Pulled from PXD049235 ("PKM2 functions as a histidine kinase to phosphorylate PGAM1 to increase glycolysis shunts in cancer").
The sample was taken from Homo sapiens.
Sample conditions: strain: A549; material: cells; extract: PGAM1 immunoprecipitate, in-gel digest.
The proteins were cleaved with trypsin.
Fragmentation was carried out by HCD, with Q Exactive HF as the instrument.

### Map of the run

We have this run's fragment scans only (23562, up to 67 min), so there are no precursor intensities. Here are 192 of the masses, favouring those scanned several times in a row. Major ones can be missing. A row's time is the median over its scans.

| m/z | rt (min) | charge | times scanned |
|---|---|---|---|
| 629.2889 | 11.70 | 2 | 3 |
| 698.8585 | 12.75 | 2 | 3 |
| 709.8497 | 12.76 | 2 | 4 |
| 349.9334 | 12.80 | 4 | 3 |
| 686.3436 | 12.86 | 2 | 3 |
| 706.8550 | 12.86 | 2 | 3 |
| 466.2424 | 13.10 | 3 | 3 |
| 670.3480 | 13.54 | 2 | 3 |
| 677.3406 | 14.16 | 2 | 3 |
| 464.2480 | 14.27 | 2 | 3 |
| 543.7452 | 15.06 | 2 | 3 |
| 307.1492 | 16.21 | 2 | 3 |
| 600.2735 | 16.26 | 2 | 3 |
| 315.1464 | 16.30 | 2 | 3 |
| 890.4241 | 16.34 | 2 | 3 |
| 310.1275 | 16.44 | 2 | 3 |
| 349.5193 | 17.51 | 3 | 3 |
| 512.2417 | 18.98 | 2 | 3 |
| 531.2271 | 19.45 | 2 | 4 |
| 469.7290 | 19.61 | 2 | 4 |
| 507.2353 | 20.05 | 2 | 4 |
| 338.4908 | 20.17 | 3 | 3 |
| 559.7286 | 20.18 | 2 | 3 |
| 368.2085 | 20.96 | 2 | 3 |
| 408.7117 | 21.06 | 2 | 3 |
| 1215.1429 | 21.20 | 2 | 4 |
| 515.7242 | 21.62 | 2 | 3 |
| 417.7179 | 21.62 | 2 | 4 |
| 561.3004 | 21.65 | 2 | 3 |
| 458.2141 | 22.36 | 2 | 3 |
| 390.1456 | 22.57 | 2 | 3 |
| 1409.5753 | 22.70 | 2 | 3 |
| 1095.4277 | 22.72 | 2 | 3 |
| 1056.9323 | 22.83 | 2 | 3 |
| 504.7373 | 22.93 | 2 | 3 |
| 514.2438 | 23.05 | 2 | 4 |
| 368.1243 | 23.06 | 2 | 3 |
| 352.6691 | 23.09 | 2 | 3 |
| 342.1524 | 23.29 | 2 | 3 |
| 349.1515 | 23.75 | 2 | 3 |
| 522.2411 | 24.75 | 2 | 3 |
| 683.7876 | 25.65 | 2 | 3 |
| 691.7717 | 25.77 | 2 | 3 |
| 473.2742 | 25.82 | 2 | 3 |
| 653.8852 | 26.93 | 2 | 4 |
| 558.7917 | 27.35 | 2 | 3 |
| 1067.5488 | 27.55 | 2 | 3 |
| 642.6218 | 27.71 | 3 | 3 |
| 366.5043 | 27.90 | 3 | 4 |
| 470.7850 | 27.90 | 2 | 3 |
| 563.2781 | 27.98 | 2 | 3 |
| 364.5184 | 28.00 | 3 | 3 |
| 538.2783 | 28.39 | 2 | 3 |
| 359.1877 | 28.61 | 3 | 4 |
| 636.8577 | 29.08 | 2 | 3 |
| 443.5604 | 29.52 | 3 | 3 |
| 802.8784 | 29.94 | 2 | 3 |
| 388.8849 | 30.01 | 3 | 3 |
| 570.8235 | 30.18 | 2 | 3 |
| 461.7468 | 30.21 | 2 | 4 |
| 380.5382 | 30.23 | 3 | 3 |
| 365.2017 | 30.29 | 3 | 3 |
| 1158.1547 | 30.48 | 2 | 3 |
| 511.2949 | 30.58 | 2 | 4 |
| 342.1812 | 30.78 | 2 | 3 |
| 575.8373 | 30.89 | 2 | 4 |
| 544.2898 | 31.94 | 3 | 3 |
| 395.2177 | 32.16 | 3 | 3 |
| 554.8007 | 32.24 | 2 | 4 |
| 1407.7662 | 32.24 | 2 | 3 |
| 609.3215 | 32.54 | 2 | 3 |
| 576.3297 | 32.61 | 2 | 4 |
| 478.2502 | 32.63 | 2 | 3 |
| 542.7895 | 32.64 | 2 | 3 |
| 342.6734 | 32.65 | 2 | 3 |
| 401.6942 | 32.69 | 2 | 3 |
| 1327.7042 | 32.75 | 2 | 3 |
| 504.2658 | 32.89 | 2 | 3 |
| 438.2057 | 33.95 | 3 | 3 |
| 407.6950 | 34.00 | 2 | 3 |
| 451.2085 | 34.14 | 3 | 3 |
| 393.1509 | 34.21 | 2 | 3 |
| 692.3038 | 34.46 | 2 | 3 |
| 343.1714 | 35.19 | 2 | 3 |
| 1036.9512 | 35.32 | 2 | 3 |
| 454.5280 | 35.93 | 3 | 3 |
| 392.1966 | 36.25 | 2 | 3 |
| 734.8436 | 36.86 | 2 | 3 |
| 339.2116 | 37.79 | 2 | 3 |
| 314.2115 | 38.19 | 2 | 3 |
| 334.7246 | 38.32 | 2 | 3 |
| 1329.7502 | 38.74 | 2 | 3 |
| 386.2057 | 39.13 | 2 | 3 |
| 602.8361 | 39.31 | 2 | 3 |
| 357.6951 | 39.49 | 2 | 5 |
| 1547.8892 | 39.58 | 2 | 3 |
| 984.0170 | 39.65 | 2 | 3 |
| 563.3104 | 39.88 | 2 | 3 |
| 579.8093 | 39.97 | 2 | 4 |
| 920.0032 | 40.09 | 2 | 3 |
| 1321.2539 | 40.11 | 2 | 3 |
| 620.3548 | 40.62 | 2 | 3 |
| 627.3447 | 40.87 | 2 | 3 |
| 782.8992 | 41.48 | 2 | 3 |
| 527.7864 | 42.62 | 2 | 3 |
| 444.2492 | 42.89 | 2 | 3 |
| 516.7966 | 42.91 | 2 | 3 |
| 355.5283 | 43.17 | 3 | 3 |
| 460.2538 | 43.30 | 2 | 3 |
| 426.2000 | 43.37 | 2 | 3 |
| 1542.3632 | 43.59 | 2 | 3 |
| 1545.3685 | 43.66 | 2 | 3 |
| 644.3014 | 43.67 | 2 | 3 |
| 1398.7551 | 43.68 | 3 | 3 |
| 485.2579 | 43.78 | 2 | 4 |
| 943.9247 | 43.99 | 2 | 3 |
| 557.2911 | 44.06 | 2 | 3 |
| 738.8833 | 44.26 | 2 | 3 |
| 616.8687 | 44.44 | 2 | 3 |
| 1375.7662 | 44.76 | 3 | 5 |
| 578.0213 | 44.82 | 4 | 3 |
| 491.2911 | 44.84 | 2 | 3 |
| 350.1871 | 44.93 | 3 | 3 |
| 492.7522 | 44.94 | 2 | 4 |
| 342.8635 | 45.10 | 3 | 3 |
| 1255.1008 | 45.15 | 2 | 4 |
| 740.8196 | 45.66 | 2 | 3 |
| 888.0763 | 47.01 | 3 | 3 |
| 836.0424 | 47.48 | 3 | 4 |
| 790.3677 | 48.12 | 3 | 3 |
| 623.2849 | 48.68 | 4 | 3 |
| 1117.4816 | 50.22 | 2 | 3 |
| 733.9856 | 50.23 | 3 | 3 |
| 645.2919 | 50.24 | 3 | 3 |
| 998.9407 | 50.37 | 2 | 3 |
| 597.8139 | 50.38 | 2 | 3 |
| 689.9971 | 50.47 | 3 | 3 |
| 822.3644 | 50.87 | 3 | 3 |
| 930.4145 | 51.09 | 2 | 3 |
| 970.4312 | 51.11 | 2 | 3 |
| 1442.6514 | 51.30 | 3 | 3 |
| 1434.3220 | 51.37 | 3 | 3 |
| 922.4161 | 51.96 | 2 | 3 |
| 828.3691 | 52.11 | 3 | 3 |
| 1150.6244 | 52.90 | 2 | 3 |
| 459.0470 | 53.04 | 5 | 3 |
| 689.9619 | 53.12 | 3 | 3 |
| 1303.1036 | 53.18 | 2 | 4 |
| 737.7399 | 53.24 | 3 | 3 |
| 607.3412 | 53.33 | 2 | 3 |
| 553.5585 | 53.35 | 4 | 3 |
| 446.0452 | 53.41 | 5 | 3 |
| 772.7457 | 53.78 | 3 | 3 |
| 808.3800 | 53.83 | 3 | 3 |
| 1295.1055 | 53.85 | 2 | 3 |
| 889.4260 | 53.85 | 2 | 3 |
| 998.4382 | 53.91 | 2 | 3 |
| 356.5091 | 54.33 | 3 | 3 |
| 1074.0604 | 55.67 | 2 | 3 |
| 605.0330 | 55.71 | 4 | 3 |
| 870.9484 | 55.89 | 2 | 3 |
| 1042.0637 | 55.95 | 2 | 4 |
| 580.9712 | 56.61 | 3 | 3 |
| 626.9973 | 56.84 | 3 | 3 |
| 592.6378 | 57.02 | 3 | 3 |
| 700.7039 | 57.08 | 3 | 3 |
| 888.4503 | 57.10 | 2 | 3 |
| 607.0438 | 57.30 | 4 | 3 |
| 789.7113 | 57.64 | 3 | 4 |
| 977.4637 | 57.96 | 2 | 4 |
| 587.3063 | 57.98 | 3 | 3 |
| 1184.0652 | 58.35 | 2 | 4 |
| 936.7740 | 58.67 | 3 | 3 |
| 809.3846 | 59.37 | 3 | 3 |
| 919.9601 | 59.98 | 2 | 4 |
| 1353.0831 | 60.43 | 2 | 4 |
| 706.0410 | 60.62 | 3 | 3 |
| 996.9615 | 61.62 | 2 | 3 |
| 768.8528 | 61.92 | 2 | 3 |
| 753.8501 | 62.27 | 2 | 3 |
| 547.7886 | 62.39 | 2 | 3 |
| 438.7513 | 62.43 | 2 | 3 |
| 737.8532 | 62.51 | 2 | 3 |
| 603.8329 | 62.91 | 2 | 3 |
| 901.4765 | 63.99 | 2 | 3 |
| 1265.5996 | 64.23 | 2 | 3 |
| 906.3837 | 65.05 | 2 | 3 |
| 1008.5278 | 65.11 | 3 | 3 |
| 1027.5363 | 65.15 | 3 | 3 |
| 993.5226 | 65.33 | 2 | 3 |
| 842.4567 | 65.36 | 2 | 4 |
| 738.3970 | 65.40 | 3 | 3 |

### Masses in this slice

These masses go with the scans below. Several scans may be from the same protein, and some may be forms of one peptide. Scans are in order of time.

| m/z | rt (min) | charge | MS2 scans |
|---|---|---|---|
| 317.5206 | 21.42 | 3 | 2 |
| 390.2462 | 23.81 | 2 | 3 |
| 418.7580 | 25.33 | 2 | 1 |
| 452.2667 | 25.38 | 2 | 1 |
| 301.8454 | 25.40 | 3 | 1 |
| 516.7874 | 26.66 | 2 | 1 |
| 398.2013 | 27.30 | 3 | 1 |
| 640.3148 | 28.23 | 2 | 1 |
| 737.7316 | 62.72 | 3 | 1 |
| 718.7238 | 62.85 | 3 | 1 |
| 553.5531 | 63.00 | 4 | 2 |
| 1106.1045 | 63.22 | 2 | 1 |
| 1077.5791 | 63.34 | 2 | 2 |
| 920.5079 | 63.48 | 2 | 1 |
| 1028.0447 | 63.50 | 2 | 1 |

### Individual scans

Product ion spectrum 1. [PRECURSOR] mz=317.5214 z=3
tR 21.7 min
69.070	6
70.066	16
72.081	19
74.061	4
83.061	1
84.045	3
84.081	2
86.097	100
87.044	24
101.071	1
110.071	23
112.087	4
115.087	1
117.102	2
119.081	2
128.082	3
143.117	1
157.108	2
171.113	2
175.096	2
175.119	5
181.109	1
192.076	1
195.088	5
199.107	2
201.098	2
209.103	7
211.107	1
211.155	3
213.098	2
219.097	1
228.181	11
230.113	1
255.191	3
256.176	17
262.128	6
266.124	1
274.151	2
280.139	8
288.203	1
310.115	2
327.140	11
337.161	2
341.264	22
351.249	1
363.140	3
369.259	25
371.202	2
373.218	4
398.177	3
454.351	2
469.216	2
Ion assignments: 327.140 y3 +HGN; 398.177 y4 +A; 469.216 y5 +A; 256.176 b2 +RV; 369.259 b3 +L; 310.115 y3-NH3; 351.249 b3-H2O; 228.181 a2; 341.264 a3; 181.109 internal AH-CO; 195.088 internal HG; 209.103 internal AH; 266.124 internal AHG; 280.139 internal AAH; 337.161 internal AAHG; 72.081 V immonium; 86.097 L/I immonium; 110.071 H immonium; 112.087 R-NH3 immonium
Call: RVLIAAHGN
Match confidence: 50%
Runners-up: RVIIAAHGN 50%
Source protein: Phosphoglycerate mutase 1 (PGAM1, P18669) (or a close relative)

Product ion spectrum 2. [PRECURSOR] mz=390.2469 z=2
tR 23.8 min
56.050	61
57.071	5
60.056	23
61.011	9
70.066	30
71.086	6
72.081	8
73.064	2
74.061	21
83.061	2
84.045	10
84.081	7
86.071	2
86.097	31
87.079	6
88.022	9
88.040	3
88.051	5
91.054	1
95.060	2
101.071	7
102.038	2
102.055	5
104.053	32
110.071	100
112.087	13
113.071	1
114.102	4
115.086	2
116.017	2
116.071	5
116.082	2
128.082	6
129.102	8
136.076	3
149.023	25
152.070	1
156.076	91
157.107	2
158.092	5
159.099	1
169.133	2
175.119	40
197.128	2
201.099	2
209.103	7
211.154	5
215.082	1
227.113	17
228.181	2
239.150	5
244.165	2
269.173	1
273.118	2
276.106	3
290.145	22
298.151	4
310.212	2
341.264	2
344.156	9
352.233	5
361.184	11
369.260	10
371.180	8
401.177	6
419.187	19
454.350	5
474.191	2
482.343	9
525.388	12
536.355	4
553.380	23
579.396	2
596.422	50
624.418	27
Ion assignments: 156.076 y1 +H; 227.113 y2 +A; 298.151 y3 +A; 369.260 b3 +RVL; 482.343 b4 +I; 553.380 b5 +A; 624.418 b6 +A; 209.103 y2-H2O; 239.150 b2-NH3; 352.233 b3-NH3; 536.355 b5-NH3; 228.181 a2; 341.264 a3; 454.350 a4; 525.388 a5; 596.422 a6; 72.081 V immonium; 86.097 L/I immonium; 110.071 H immonium; 112.087 R-NH3 immonium
Call: RVLIAAH
Match confidence: 40%
Runners-up: RVIIAAH 40%
Source protein: Phosphoglycerate mutase 1 (PGAM1, P18669) (or a close relative), if the peptide is right

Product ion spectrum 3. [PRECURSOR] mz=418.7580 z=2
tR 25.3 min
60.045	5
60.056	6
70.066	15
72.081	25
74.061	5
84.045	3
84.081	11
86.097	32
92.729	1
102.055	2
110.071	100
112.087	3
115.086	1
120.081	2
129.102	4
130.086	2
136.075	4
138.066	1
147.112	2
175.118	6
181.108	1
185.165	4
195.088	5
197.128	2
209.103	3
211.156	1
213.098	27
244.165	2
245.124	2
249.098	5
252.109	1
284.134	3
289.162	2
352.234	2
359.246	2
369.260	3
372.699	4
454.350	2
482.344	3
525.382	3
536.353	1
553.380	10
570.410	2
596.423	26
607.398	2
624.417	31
Ion assignments: 213.098 y2 +HG; 284.134 y3 +A; 369.260 b3 +RVL; 482.344 b4 +I; 553.380 b5 +A; 624.417 b6 +A; 195.088 y2-H2O; 352.234 b3-NH3; 536.353 b5-NH3; 454.350 a4; 525.382 a5; 596.423 a6; 181.108 internal AH-CO; 209.103 internal AH; 72.081 V immonium; 86.097 L/I immonium; 110.071 H immonium; 112.087 R-NH3 immonium
Call: RVLIAAHG
Match confidence: 45%
Runners-up: RVIIAAHG 45%
Source protein: Phosphoglycerate mutase 1 (PGAM1, P18669) (or a close relative)

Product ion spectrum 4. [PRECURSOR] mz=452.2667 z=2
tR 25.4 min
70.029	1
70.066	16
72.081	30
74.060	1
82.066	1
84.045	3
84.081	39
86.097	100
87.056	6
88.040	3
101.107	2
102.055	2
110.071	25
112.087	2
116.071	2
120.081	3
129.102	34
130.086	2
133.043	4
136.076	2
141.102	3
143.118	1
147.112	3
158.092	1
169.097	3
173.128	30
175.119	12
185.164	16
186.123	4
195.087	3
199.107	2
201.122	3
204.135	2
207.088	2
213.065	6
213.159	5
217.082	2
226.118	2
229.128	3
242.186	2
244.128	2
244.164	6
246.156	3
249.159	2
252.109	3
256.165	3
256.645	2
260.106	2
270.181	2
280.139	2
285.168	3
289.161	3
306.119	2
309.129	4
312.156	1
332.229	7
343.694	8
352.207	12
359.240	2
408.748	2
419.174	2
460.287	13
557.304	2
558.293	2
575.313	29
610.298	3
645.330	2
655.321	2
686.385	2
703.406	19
Ion assignments: 175.119 y1 +R; 246.156 y2 +A; 359.240 y3 +I; 460.287 y4 +T; 575.313 y5 +D; 703.406 y6 +K; 352.207 y6^2+; 408.748 y7^2+ +L; 201.122 b2 +SL; 158.092 y1-NH3; 229.128 y2-NH3; 557.304 y5-H2O; 558.293 y5-NH3; 686.385 y6-NH3; 343.694 y6-NH3^2+; 173.128 a2; 217.082 internal DT; 242.186 internal LK; 244.128 internal KD; 74.060 T immonium; 84.081 K-NH3 immonium; 86.097 L/I immonium; 88.040 D immonium; 101.107 K immonium; 112.087 R-NH3 immonium
Call: SLKDTIAR
Match confidence: 99%
Source protein: Phosphoglycerate mutase 1 (PGAM1, P18669) (or a close relative)

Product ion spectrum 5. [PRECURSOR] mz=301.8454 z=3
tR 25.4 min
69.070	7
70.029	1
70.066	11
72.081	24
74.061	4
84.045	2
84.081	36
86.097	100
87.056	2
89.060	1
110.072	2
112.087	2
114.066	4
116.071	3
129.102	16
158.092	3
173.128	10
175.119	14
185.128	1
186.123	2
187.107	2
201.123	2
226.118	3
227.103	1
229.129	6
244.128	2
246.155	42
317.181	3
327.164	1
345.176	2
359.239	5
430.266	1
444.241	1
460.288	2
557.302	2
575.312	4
Same neutral mass as scan 4, at another charge and at about the same time. Shared peaks include that scan's b2, y1, y2, y3, y4 and y5.
Ion assignments: 175.119 y1 +R; 246.155 y2 +A; 359.239 y3 +I; 460.288 y4 +T; 575.312 y5 +D; 201.123 b2 +SL; 444.241 b4 +KD; 158.092 y1-NH3; 229.129 y2-NH3; 557.302 y5-H2O; 173.128 a2; 185.128 internal IA; 244.128 internal KD; 327.164 internal KDT-H2O; 345.176 internal KDT; 74.061 T immonium; 84.081 K-NH3 immonium; 86.097 L/I immonium; 112.087 R-NH3 immonium
Call: SLKDTIAR
Match confidence: 99%
Source protein: Phosphoglycerate mutase 1 (PGAM1, P18669) (or a close relative)

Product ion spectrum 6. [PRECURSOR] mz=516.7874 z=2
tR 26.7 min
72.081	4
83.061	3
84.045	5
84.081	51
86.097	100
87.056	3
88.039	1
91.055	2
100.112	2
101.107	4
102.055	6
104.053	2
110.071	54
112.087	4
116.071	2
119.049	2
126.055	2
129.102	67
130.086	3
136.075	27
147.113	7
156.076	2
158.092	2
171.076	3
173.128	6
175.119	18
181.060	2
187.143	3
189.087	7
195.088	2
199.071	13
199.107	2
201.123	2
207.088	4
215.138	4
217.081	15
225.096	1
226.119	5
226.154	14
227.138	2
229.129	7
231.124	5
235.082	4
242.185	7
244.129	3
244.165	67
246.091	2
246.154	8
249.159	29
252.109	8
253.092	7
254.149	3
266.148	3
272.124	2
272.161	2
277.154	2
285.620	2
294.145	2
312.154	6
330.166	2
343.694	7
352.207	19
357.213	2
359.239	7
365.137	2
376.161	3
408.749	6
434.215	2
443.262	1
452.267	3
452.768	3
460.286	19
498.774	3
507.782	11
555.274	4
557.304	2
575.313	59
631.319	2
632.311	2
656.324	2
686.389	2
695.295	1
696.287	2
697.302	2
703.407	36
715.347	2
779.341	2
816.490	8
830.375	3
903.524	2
Compared with scan 4, this peptide measures about 129.04 Da heavier. Shared peaks include scan 4's y1, y2, y3, y4, y5, y6, y6^2+ and y7^2+. Moved by the same mass: that scan's b2 to 330.166 (b3 here).
Ion assignments: 175.119 y1 +R; 246.154 y2 +A; 359.239 y3 +I; 460.286 y4 +T; 575.313 y5 +D; 703.407 y6 +K; 352.207 y6^2+; 816.490 y7 +L; 408.749 y7^2+; 903.524 y8 +S; 452.267 y8^2+; 217.081 b2 +ES; 330.166 b3 +L; 158.092 y1-NH3; 229.129 y2-NH3; 443.262 y4-NH3; 557.304 y5-H2O; 343.694 y6-NH3^2+; 199.071 b2-H2O; 312.154 b3-H2O; 555.274 b5-H2O; 656.324 b6-H2O; 102.055 a1; 189.087 a2; 507.782 p-H2O^2+; 173.128 internal SL-CO; 187.143 internal TI-CO; 201.123 internal SL; 215.138 internal TI; 242.185 internal LK; 244.129 internal KD; 357.213 internal LKD; 84.045 E-H2O immonium; 84.081 K-NH3 immonium; 86.097 L/I immonium; 88.039 D immonium; 101.107 K immonium; 112.087 R-NH3 immonium; 452.768 y8^2+ isotope
Call: ESLKDTIAR
Match confidence: 99%
Source protein: Phosphoglycerate mutase 1 (PGAM1, P18669) (or a close relative)

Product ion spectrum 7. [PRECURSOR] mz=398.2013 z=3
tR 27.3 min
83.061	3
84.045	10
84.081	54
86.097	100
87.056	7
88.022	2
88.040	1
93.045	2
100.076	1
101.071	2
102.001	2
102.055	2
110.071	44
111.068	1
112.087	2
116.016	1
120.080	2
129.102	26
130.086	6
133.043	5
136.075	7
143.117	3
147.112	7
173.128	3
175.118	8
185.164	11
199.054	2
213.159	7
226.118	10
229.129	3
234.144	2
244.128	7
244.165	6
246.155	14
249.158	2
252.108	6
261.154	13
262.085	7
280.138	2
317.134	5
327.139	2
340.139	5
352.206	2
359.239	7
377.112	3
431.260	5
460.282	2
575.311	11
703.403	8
Against scan 6, the neutral mass is about 160.02 Da heavier. Shared peaks include that scan's y1, y2, y3, y4, y5, y6 and y6^2+. Shifted by that mass: scan 6's b2 to 377.112 (b3 here).
Ion assignments: 175.118 y1 +R; 246.155 y2 +A; 359.239 y3 +I; 460.282 y4 +T; 575.311 y5 +D; 703.403 y6 +K; 352.206 y6^2+; 377.112 b3 +C[Carbamidomethyl]ES; 229.129 y2-NH3; 133.043 a1; 262.085 a2; 84.045 E-H2O immonium; 84.081 K-NH3 immonium; 86.097 L/I immonium; 88.040 D immonium; 102.055 E immonium; 112.087 R-NH3 immonium
Call: C[Carbamidomethyl]ESLKDTIAR
Match confidence: 99%
Source protein: Phosphoglycerate mutase 1 (PGAM1, P18669) (or a close relative)

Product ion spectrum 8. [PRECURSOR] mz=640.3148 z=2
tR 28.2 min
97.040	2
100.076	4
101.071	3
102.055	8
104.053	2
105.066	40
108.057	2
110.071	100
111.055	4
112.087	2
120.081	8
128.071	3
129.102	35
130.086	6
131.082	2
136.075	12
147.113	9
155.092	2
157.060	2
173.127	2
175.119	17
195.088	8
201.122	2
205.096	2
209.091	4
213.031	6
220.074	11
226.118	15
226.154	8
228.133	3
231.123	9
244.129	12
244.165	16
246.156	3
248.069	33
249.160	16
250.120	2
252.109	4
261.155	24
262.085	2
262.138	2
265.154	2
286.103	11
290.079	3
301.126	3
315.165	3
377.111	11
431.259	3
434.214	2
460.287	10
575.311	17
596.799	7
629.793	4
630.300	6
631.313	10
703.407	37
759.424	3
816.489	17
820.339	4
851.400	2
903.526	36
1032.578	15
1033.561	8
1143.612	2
Relative to scan 7, the neutral mass is about 87.03 Da heavier. Shared peaks include scan 7's y1, y2, y4, y5 and y6.
Ion assignments: 175.119 y1 +R; 246.156 y2 +A; 460.287 y4 +TI; 575.311 y5 +D; 703.407 y6 +K; 816.489 y7 +L; 903.526 y8 +S; 1032.578 y9 +E; 596.799 y10^2+ +C[Carbamidomethyl]; 248.069 b2 +SC[Carbamidomethyl]; 377.111 b3 +E; 820.339 b7; 220.074 a2; 631.313 p-H2O^2+; 102.055 E immonium; 112.087 R-NH3 immonium
Call: SC[Carbamidomethyl]ESLKDTIAR
Match confidence: 99%
Source protein: Phosphoglycerate mutase 1 (PGAM1, P18669)

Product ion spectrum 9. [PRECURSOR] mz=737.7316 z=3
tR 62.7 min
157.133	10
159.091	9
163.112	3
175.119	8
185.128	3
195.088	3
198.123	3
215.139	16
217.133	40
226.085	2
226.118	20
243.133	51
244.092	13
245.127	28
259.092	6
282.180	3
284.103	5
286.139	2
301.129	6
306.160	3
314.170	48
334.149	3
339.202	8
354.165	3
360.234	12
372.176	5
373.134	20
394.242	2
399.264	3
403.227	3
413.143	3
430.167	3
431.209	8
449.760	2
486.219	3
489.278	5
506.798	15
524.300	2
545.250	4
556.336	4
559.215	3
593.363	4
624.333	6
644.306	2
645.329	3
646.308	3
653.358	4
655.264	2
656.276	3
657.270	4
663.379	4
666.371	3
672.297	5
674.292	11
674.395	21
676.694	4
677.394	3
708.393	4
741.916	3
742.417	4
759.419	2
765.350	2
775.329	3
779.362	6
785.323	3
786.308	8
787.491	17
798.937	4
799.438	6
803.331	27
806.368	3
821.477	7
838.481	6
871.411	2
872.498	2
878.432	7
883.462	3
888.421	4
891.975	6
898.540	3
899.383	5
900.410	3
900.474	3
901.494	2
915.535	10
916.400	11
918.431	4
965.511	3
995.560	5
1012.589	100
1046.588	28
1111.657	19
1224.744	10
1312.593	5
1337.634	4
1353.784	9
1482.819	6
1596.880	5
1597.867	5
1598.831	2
Ion assignments: 175.119 y1 +R; 360.234 y3 +GK; 489.278 y4 +E; 674.395 y5 +K[Carbamidomethyl]; 394.242 y6^2+ +I; 915.535 y7 +Q; 1012.589 y8 +P; 506.798 y8^2+; 1111.657 y9 +V; 556.336 y9^2+; 1224.744 y10 +I; 1353.784 y11 +E; 677.394 y11^2+; 1482.819 y12 +E; 741.916 y12^2+; 1596.880 y13 +N; 798.937 y13^2+; 891.975 y14^2+ +W; 965.511 y15^2+ +F; 185.128 b2 +AL; 282.180 b3 +P; 449.760 y7-NH3^2+; 995.560 y8-NH3; 883.462 y14-NH3^2+; 157.133 a2; 339.202 internal PQI; 354.165 internal EEI-H2O; 372.176 internal EEI; 373.134 internal NEE; 431.209 internal PFW; 486.219 internal NEEI; 545.250 internal PFWN; 559.215 internal WNEE; 653.358 internal PQIK[Carbamidomethyl]E; 674.292 internal PFWNE; 803.331 internal PFWNEE; 159.091 W immonium; 742.417 y12^2+ isotope; 799.438 y13^2+ isotope
Call: ALPFWNEEIVPQIK[Carbamidomethyl]EGKR
Match confidence: 90%
Source protein: Phosphoglycerate mutase 1 (PGAM1, P18669) (or a close relative)

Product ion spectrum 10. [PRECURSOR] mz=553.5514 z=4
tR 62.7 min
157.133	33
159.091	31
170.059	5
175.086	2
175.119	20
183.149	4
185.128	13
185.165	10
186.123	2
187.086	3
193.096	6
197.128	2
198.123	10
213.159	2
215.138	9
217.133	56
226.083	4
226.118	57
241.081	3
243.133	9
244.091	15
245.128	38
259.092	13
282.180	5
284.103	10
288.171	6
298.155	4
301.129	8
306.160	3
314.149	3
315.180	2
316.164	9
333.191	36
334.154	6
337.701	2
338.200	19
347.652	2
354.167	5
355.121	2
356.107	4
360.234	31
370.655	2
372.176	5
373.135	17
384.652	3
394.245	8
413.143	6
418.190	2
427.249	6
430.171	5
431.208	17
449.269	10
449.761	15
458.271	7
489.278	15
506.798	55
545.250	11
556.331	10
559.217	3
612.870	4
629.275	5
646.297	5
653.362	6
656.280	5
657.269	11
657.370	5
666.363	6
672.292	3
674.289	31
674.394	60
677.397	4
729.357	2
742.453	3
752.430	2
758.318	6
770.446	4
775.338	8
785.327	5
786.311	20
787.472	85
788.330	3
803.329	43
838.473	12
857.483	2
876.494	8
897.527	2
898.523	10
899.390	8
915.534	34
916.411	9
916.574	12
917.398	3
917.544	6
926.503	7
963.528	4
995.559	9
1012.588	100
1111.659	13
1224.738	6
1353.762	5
Same neutral mass as scan 9, at another charge and at about the same time. Shared peaks include scan 9's y6^2+, y7, y8, y8^2+, y9, y9^2+, y10 and y11^2+.
Ion assignments: 175.119 y1 +R; 360.234 y3 +GK; 489.278 y4 +E; 674.394 y5 +K[Carbamidomethyl]; 337.701 y5^2+; 787.472 y6 +I; 394.245 y6^2+; 915.534 y7 +Q; 458.271 y7^2+; 1012.588 y8 +P; 506.798 y8^2+; 338.200 y8^3+; 1111.659 y9 +V; 556.331 y9^2+; 1224.738 y10 +I; 612.870 y10^2+; 677.397 y11^2+ +E; 185.128 b2 +AL; 282.180 b3 +P; 657.370 y5-NH3; 770.446 y6-NH3; 897.527 y7-H2O; 449.269 y7-H2O^2+; 449.761 y7-NH3^2+; 995.559 y8-NH3; 157.133 a2; 185.165 internal IV-CO; 186.123 internal GK; 197.128 internal VP; 198.123 internal PQ-CO; 213.159 internal IV; 215.138 internal EI-CO; 217.133 internal PF-CO; 226.083 internal NE-H2O; 226.118 internal PQ; 241.081 internal EE-H2O; 243.133 internal EI; 244.091 internal NE; 245.128 internal PF; 259.092 internal EE; 301.129 internal WN; 306.160 internal FW-CO; 334.154 internal FW; 354.167 internal EEI-H2O; 372.176 internal EEI; 373.135 internal NEE; 430.171 internal WNE; 431.208 internal PFW; 545.250 internal PFWN; 559.217 internal WNEE; 653.362 internal PQIK[Carbamidomethyl]E; 674.289 internal PFWNE; 803.329 internal PFWNEE; 159.091 W immonium
Call: ALPFWNEEIVPQIK[Carbamidomethyl]EGKR
Match confidence: 75%
Source protein: Phosphoglycerate mutase 1 (PGAM1, P18669) (or a close relative), if the peptide is right

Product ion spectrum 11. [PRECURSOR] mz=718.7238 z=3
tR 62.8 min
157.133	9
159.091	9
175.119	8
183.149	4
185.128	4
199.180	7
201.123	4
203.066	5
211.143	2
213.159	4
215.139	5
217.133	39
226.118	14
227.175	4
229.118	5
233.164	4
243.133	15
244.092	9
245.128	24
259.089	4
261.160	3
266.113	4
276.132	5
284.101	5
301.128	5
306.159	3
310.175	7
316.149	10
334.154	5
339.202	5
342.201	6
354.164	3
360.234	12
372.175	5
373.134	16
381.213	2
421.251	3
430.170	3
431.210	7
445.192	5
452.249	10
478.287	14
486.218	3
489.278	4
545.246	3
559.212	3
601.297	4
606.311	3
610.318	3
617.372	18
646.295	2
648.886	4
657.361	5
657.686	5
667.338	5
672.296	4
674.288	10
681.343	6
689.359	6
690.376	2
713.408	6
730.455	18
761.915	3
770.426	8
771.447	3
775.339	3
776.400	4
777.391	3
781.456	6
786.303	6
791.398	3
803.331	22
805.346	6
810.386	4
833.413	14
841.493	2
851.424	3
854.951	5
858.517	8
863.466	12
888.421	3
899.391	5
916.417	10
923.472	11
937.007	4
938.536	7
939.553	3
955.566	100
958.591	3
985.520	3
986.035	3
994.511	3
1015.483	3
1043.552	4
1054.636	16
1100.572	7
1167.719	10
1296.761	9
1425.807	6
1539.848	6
Against scan 9, the neutral mass is about 57.02 Da lighter. The peaks in common include that scan's b2, y1, y3 and y4. Moved by the same mass, divided by the ion's charge: that scan's y5 to 617.372, y7 to 858.517, y8 to 955.566, y8^2+ to 478.287, y9 to 1054.636.
Ion assignments: 175.119 y1 +R; 360.234 y3 +GK; 489.278 y4 +E; 617.372 y5 +K; 730.455 y6 +I; 858.517 y7 +Q; 955.566 y8 +P; 478.287 y8^2+; 1054.636 y9 +V; 1167.719 y10 +I; 1296.761 y11 +E; 648.886 y11^2+; 1425.807 y12 +E; 713.408 y12^2+; 1539.848 y13 +N; 770.426 y13^2+; 863.466 y14^2+ +W; 937.007 y15^2+ +F; 985.520 y16^2+ +P; 185.128 b2 +AL; 841.493 y7-NH3; 421.251 y7-NH3^2+; 938.536 y8-NH3; 761.915 y13-NH3^2+; 854.951 y14-NH3^2+; 157.133 a2; 183.149 internal LP-CO; 211.143 internal LP; 213.159 internal IV; 215.139 internal EI-CO; 217.133 internal PF-CO; 226.118 internal PQ; 243.133 internal EI; 244.092 internal NE; 245.128 internal PF; 301.128 internal WN; 306.159 internal FW-CO; 334.154 internal FW; 339.202 internal PQI; 342.201 internal EIV; 354.164 internal EEI-H2O; 372.175 internal EEI; 373.134 internal NEE; 430.170 internal WNE; 431.210 internal PFW; 486.218 internal NEEI; 545.246 internal PFWN; 559.212 internal WNEE; 674.288 internal PFWNE; 803.331 internal PFWNEE; 159.091 W immonium
Call: ALPFWNEEIVPQIKEGKR
Match confidence: 99%
Source protein: Phosphoglycerate mutase 1 (PGAM1, P18669) (or a close relative)

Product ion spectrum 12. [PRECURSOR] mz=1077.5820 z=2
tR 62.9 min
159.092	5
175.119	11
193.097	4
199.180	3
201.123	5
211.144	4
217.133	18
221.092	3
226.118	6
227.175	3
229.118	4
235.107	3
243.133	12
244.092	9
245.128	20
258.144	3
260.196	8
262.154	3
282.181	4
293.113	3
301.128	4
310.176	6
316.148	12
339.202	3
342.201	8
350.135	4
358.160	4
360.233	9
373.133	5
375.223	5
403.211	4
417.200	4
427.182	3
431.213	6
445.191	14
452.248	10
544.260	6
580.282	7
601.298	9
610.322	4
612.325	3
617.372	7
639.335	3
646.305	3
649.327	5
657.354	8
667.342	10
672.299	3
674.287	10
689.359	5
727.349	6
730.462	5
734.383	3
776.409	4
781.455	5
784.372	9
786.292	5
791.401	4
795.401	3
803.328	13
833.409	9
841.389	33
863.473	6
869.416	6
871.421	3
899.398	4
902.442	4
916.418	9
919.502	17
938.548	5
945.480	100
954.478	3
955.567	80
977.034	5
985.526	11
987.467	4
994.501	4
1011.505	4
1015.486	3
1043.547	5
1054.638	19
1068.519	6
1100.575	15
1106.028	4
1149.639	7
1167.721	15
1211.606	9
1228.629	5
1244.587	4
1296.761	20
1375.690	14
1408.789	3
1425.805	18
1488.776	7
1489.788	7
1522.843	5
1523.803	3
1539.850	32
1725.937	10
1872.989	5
Same neutral mass as scan 11, at another charge and at about the same time. Recurring here: that scan's y8, y9, y10, y11, y12, y13, y14^2+ and y16^2+.
Ion assignments: 175.119 y1 +R; 360.233 y3 +GK; 617.372 y5 +KE; 730.462 y6 +I; 955.567 y8 +PQ; 1054.638 y9 +V; 1167.721 y10 +I; 1296.761 y11 +E; 1425.805 y12 +E; 1539.850 y13 +N; 1725.937 y14 +W; 863.473 y14^2+; 1872.989 y15 +F; 985.526 y16^2+ +P; 282.181 b3 +ALP; 987.467 b8; 938.548 y8-NH3; 1408.789 y12-NH3; 841.389 b7-NH3; 339.202 internal PQI; 342.201 internal EIV; 373.133 internal NEE; 159.092 W immonium
Call: ALPFWNEEIVPQIKEGKR
Match confidence: 99%
Source protein: Phosphoglycerate mutase 1 (PGAM1, P18669) (or a close relative)

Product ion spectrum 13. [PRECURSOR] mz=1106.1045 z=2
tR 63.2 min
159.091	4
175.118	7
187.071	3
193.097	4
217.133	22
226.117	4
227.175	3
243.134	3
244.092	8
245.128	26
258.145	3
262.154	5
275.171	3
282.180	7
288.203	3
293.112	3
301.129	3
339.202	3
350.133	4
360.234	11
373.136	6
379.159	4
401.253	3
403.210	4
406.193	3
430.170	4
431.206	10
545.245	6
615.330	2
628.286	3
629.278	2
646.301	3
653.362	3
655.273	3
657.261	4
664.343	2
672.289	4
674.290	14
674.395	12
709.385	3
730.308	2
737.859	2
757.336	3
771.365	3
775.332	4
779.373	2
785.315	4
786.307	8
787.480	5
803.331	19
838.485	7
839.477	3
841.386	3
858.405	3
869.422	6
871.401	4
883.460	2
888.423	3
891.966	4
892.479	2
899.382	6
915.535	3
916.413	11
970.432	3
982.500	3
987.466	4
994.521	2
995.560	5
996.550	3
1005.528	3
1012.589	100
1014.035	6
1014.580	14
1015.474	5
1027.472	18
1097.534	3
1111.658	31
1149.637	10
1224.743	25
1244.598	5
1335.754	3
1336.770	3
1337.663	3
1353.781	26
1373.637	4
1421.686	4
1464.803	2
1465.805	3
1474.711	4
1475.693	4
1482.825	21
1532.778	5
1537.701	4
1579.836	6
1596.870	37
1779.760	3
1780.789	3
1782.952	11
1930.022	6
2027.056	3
Same neutral mass as scan 9, in a different charge state and at about the same time. Recurring here: scan 9's y7, y8, y9, y10, y11, y12, y13 and y14^2+.
Ion assignments: 175.118 y1 +R; 360.234 y3 +GK; 674.395 y5 +K[Carbamidomethyl]E; 787.480 y6 +I; 915.535 y7 +Q; 1012.589 y8 +P; 1111.658 y9 +V; 1224.743 y10 +I; 1353.781 y11 +E; 1482.825 y12 +E; 1596.870 y13 +N; 1782.952 y14 +W; 891.966 y14^2+; 1930.022 y15 +F; 2027.056 y16 +P; 1014.035 y16^2+; 282.180 b3 +ALP; 615.330 b5 +FW; 858.405 b7 +NE; 987.466 b8 +E; 995.560 y8-NH3; 1335.754 y11-H2O; 1336.770 y11-NH3; 1464.803 y12-H2O; 1465.805 y12-NH3; 1579.836 y13-NH3; 883.460 y14-NH3^2+; 1005.528 y16-NH3^2+; 841.386 b7-NH3; 970.432 b8-NH3; 187.071 internal EG; 217.133 internal PF-CO; 226.117 internal PQ; 243.134 internal EI; 244.092 internal NE; 245.128 internal PF; 301.129 internal WN; 339.202 internal PQI; 373.136 internal NEE; 430.170 internal WNE; 431.206 internal PFW; 653.362 internal PQIK[Carbamidomethyl]E; 674.290 internal PFWNE; 803.331 internal PFWNEE; 159.091 W immonium
Call: ALPFWNEEIVPQIK[Carbamidomethyl]EGKR
Match confidence: 50%
Runners-up: ALPFWNEEIVPQIKEGK[Carbamidomethyl]R 15%; ALPFWNEEIVPQIKE[Carbamidomethyl]GKR 10%
Source protein: Phosphoglycerate mutase 1 (PGAM1, P18669) (or a close relative), if the peptide is right

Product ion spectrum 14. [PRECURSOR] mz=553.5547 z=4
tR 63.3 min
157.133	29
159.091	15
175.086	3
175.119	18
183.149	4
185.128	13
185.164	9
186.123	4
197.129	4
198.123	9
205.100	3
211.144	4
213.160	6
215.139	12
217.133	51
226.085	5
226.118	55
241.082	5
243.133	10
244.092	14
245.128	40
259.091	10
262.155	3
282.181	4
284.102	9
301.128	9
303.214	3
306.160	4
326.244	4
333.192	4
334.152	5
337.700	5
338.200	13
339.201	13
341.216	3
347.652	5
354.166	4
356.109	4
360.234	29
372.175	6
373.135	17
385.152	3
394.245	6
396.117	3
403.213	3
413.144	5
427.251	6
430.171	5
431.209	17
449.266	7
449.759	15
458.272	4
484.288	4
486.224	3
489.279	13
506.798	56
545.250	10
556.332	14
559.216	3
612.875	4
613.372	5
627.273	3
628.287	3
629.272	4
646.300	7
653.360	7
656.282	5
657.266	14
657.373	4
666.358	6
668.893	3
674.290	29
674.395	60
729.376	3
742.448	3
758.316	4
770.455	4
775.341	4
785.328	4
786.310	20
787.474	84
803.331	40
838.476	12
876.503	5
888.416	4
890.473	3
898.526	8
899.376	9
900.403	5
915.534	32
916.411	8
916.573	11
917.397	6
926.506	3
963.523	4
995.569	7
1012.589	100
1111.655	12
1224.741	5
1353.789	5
Same neutral mass as scan 9, in a different charge state. Recurring here: scan 9's y6^2+, y7, y8, y8^2+, y9, y9^2+, y10 and y11.
Ion assignments: 175.119 y1 +R; 303.214 y2 +K; 360.234 y3 +G; 489.279 y4 +E; 674.395 y5 +K[Carbamidomethyl]; 337.700 y5^2+; 787.474 y6 +I; 394.245 y6^2+; 915.534 y7 +Q; 458.272 y7^2+; 1012.589 y8 +P; 506.798 y8^2+; 338.200 y8^3+; 1111.655 y9 +V; 556.332 y9^2+; 1224.741 y10 +I; 612.875 y10^2+; 1353.789 y11 +E; 185.128 b2 +AL; 282.181 b3 +P; 729.376 b6 +FWN; 657.373 y5-NH3; 770.455 y6-NH3; 449.266 y7-H2O^2+; 449.759 y7-NH3^2+; 995.569 y8-NH3; 157.133 a2; 183.149 internal LP-CO; 185.164 internal IV-CO; 186.123 internal GK; 197.129 internal VP; 198.123 internal PQ-CO; 211.144 internal LP; 213.160 internal IV; 215.139 internal EI-CO; 217.133 internal PF-CO; 226.118 internal PQ; 241.082 internal EE-H2O; 243.133 internal EI; 244.092 internal NE; 245.128 internal PF; 259.091 internal EE; 301.128 internal WN; 306.160 internal FW-CO; 334.152 internal FW; 339.201 internal PQI; 354.166 internal EEI-H2O; 372.175 internal EEI; 373.135 internal NEE; 430.171 internal WNE; 431.209 internal PFW; 545.250 internal PFWN; 559.216 internal WNEE; 653.360 internal PQIK[Carbamidomethyl]E; 674.290 internal PFWNE; 803.331 internal PFWNEE; 159.091 W immonium; 613.372 y10^2+ isotope
Call: ALPFWNEEIVPQIK[Carbamidomethyl]EGKR
Match confidence: 90%
Source protein: Phosphoglycerate mutase 1 (PGAM1, P18669) (or a close relative)

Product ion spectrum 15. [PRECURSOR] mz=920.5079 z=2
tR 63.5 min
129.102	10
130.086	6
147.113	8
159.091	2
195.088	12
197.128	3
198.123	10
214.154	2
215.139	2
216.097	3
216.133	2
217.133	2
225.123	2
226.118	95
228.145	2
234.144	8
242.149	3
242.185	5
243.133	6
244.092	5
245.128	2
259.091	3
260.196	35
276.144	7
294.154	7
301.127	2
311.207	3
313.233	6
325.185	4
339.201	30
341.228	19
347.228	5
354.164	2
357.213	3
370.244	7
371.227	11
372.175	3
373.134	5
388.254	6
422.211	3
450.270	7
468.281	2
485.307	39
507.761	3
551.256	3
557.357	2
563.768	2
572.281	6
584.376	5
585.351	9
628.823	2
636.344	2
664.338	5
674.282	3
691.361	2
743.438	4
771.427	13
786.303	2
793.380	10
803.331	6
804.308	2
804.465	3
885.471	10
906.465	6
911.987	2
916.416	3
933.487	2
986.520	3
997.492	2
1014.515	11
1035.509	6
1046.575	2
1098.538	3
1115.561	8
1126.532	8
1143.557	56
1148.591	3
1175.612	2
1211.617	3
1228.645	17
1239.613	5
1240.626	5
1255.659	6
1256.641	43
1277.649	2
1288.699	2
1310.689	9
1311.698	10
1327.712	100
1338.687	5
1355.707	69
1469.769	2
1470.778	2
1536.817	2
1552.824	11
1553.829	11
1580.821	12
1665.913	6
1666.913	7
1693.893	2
Ion assignments: 147.113 y1 +K; 260.196 y2 +I; 388.254 y3 +Q; 485.307 y4 +P; 584.376 y5 +V; 1255.659 y10; 228.145 b2 +RA; 341.228 b3 +L; 585.351 b5 +PF; 771.427 b6 +W; 885.471 b7 +N; 1014.515 b8 +E; 507.761 b8^2+; 1143.557 b9 +E; 572.281 b9^2+; 1256.641 b10 +I; 628.823 b10^2+; 1355.707 b11 +V; 1580.821 b13 +PQ; 1693.893 b14 +I; 129.102 y1-H2O; 130.086 y1-NH3; 242.185 y2-H2O; 370.244 y3-H2O; 371.227 y3-NH3; 468.281 y4-NH3; 997.492 b8-NH3; 1126.532 b9-NH3; 563.768 b9-NH3^2+; 1239.613 b10-NH3; 1338.687 b11-NH3; 313.233 a3; 557.357 a5; 743.438 a6; 986.520 a8; 1115.561 a9; 1228.645 a10; 1327.712 a11; 1552.824 a13; 1665.913 a14; 911.987 p-NH3^2+; 197.128 internal VP; 198.123 internal PQ-CO; 214.154 internal QI-CO; 215.139 internal EI-CO; 216.097 internal NE-CO; 217.133 internal PF-CO; 225.123 internal EI-H2O; 226.118 internal PQ; 242.149 internal QI; 243.133 internal EI; 244.092 internal NE; 245.128 internal PF; 259.091 internal EE; 301.127 internal WN; 325.185 internal VPQ; 339.201 internal PQI; 354.164 internal EEI-H2O; 372.175 internal EEI; 373.134 internal NEE; 803.331 internal PFWNEE; 159.091 W immonium; 1240.626 b10-NH3 isotope; 1553.829 a13 isotope; 1666.913 a14 isotope
Call: RALPFWNEEIVPQIK
Match confidence: 99%
Source protein: Phosphoglycerate mutase 1 (PGAM1, P18669) (or a close relative)

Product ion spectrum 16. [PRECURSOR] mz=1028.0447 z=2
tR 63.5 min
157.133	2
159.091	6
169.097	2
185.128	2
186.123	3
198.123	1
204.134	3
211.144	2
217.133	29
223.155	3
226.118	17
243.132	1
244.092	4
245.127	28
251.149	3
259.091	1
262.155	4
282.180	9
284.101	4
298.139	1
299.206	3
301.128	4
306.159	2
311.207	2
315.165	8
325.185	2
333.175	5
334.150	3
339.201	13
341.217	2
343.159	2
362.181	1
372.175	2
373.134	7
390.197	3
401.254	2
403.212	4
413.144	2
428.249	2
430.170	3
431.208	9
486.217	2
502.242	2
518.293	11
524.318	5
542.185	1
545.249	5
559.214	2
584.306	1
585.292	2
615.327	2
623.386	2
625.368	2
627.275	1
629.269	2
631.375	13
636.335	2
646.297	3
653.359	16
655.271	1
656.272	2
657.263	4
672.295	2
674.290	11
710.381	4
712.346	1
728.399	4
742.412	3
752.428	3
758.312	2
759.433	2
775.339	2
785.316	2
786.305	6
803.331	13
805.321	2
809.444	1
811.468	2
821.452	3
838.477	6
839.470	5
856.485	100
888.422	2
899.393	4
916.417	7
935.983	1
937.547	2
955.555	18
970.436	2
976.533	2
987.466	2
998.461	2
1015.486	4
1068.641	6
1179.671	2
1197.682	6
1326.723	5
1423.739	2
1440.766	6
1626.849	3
Relative to scan 12, the neutral mass is about 99.07 Da lighter. The peaks in common include that scan's b3. Moved by the same mass: scan 12's y5 to 518.293 (y4 here), y6 to 631.375 (y5 here), y8 to 856.485 (y7 here), y9 to 955.555 (y8 here), y10 to 1068.641 (y9 here).
Ion assignments: 204.134 y2 +GK; 333.175 y3 +E; 518.293 y4 +K[Carbamidomethyl]; 631.375 y5 +I; 759.433 y6 +Q; 856.485 y7 +P; 955.555 y8 +V; 1068.641 y9 +I; 1197.682 y10 +E; 1326.723 y11 +E; 1440.766 y12 +N; 1626.849 y13 +W; 935.983 y15^2+ +PF; 185.128 b2 +AL; 282.180 b3 +P; 615.327 b5 +FW; 186.123 y2-H2O; 315.165 y3-H2O; 742.412 y6-NH3; 838.477 y7-H2O; 937.547 y8-H2O; 1179.671 y10-H2O; 1423.739 y12-NH3; 712.346 b6-NH3; 970.436 b8-NH3; 157.133 a2; 198.123 internal PQ-CO; 211.144 internal LP; 217.133 internal PF-CO; 226.118 internal PQ; 243.132 internal EI; 244.092 internal NE; 245.127 internal PF; 259.091 internal EE; 299.206 internal IK[Carbamidomethyl]; 301.128 internal WN; 325.185 internal VPQ; 339.201 internal PQI; 372.175 internal EEI; 373.134 internal NEE; 428.249 internal IK[Carbamidomethyl]E; 430.170 internal WNE; 431.208 internal PFW; 486.217 internal NEEI; 524.318 internal PQIK[Carbamidomethyl]; 545.249 internal PFWN; 559.214 internal WNEE; 653.359 internal PQIK[Carbamidomethyl]E; 674.290 internal PFWNE; 710.381 internal PQIK[Carbamidomethyl]EG; 803.331 internal PFWNEE; 159.091 W immonium
Call: ALPFWNEEIVPQIK[Carbamidomethyl]EGK
Match confidence: 75%
Source protein: Phosphoglycerate mutase 1 (PGAM1, P18669) (or a close relative), if the peptide is right

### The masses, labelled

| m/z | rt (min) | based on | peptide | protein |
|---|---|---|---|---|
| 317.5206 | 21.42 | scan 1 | RVLIAAHGN (I or L uncertain) | PGAM1 (or a close relative) |
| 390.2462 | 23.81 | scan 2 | RVLIAAH (only a guess) | PGAM1 (or a close relative), if the peptide is right |
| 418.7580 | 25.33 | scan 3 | RVLIAAHG (I or L uncertain) | PGAM1 (or a close relative) |
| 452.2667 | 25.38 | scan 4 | SLKDTIAR | PGAM1 (or a close relative) |
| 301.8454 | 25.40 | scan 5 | SLKDTIAR | PGAM1 (or a close relative) |
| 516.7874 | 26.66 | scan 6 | ESLKDTIAR | PGAM1 (or a close relative) |
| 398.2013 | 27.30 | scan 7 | C[Carbamidomethyl]ESLKDTIAR | PGAM1 (or a close relative) |
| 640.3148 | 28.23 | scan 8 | SC[Carbamidomethyl]ESLKDTIAR | PGAM1 |
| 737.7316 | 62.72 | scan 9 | ALPFWNEEIVPQIK[Carbamidomethyl]EGKR | PGAM1 (or a close relative) |
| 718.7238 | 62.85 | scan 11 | ALPFWNEEIVPQIKEGKR | PGAM1 (or a close relative) |
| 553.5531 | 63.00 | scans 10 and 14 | ALPFWNEEIVPQIK[Carbamidomethyl]EGKR | PGAM1 (or a close relative) |
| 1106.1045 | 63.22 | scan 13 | ALPFWNEEIVPQIK[Carbamidomethyl]EGKR (uncertain) | PGAM1 (or a close relative), if the peptide is right |
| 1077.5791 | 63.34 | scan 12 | ALPFWNEEIVPQIKEGKR | PGAM1 (or a close relative) |
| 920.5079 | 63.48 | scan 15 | RALPFWNEEIVPQIK | PGAM1 (or a close relative) |
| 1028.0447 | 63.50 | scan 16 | ALPFWNEEIVPQIK[Carbamidomethyl]EGK (uncertain) | PGAM1 (or a close relative), if the peptide is right |

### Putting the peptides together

- Scans 1, 3, 4, 5, 6, 7, 8, 9, 11, 12, 14 and 15: 8 peptides of Phosphoglycerate mutase 1 (PGAM1, P18669). These scans cover residues 152-188 of its 254 residues. 7 of the peptides could also come from a close relative. Scans 2, 10, 13 and 16 may belong here too.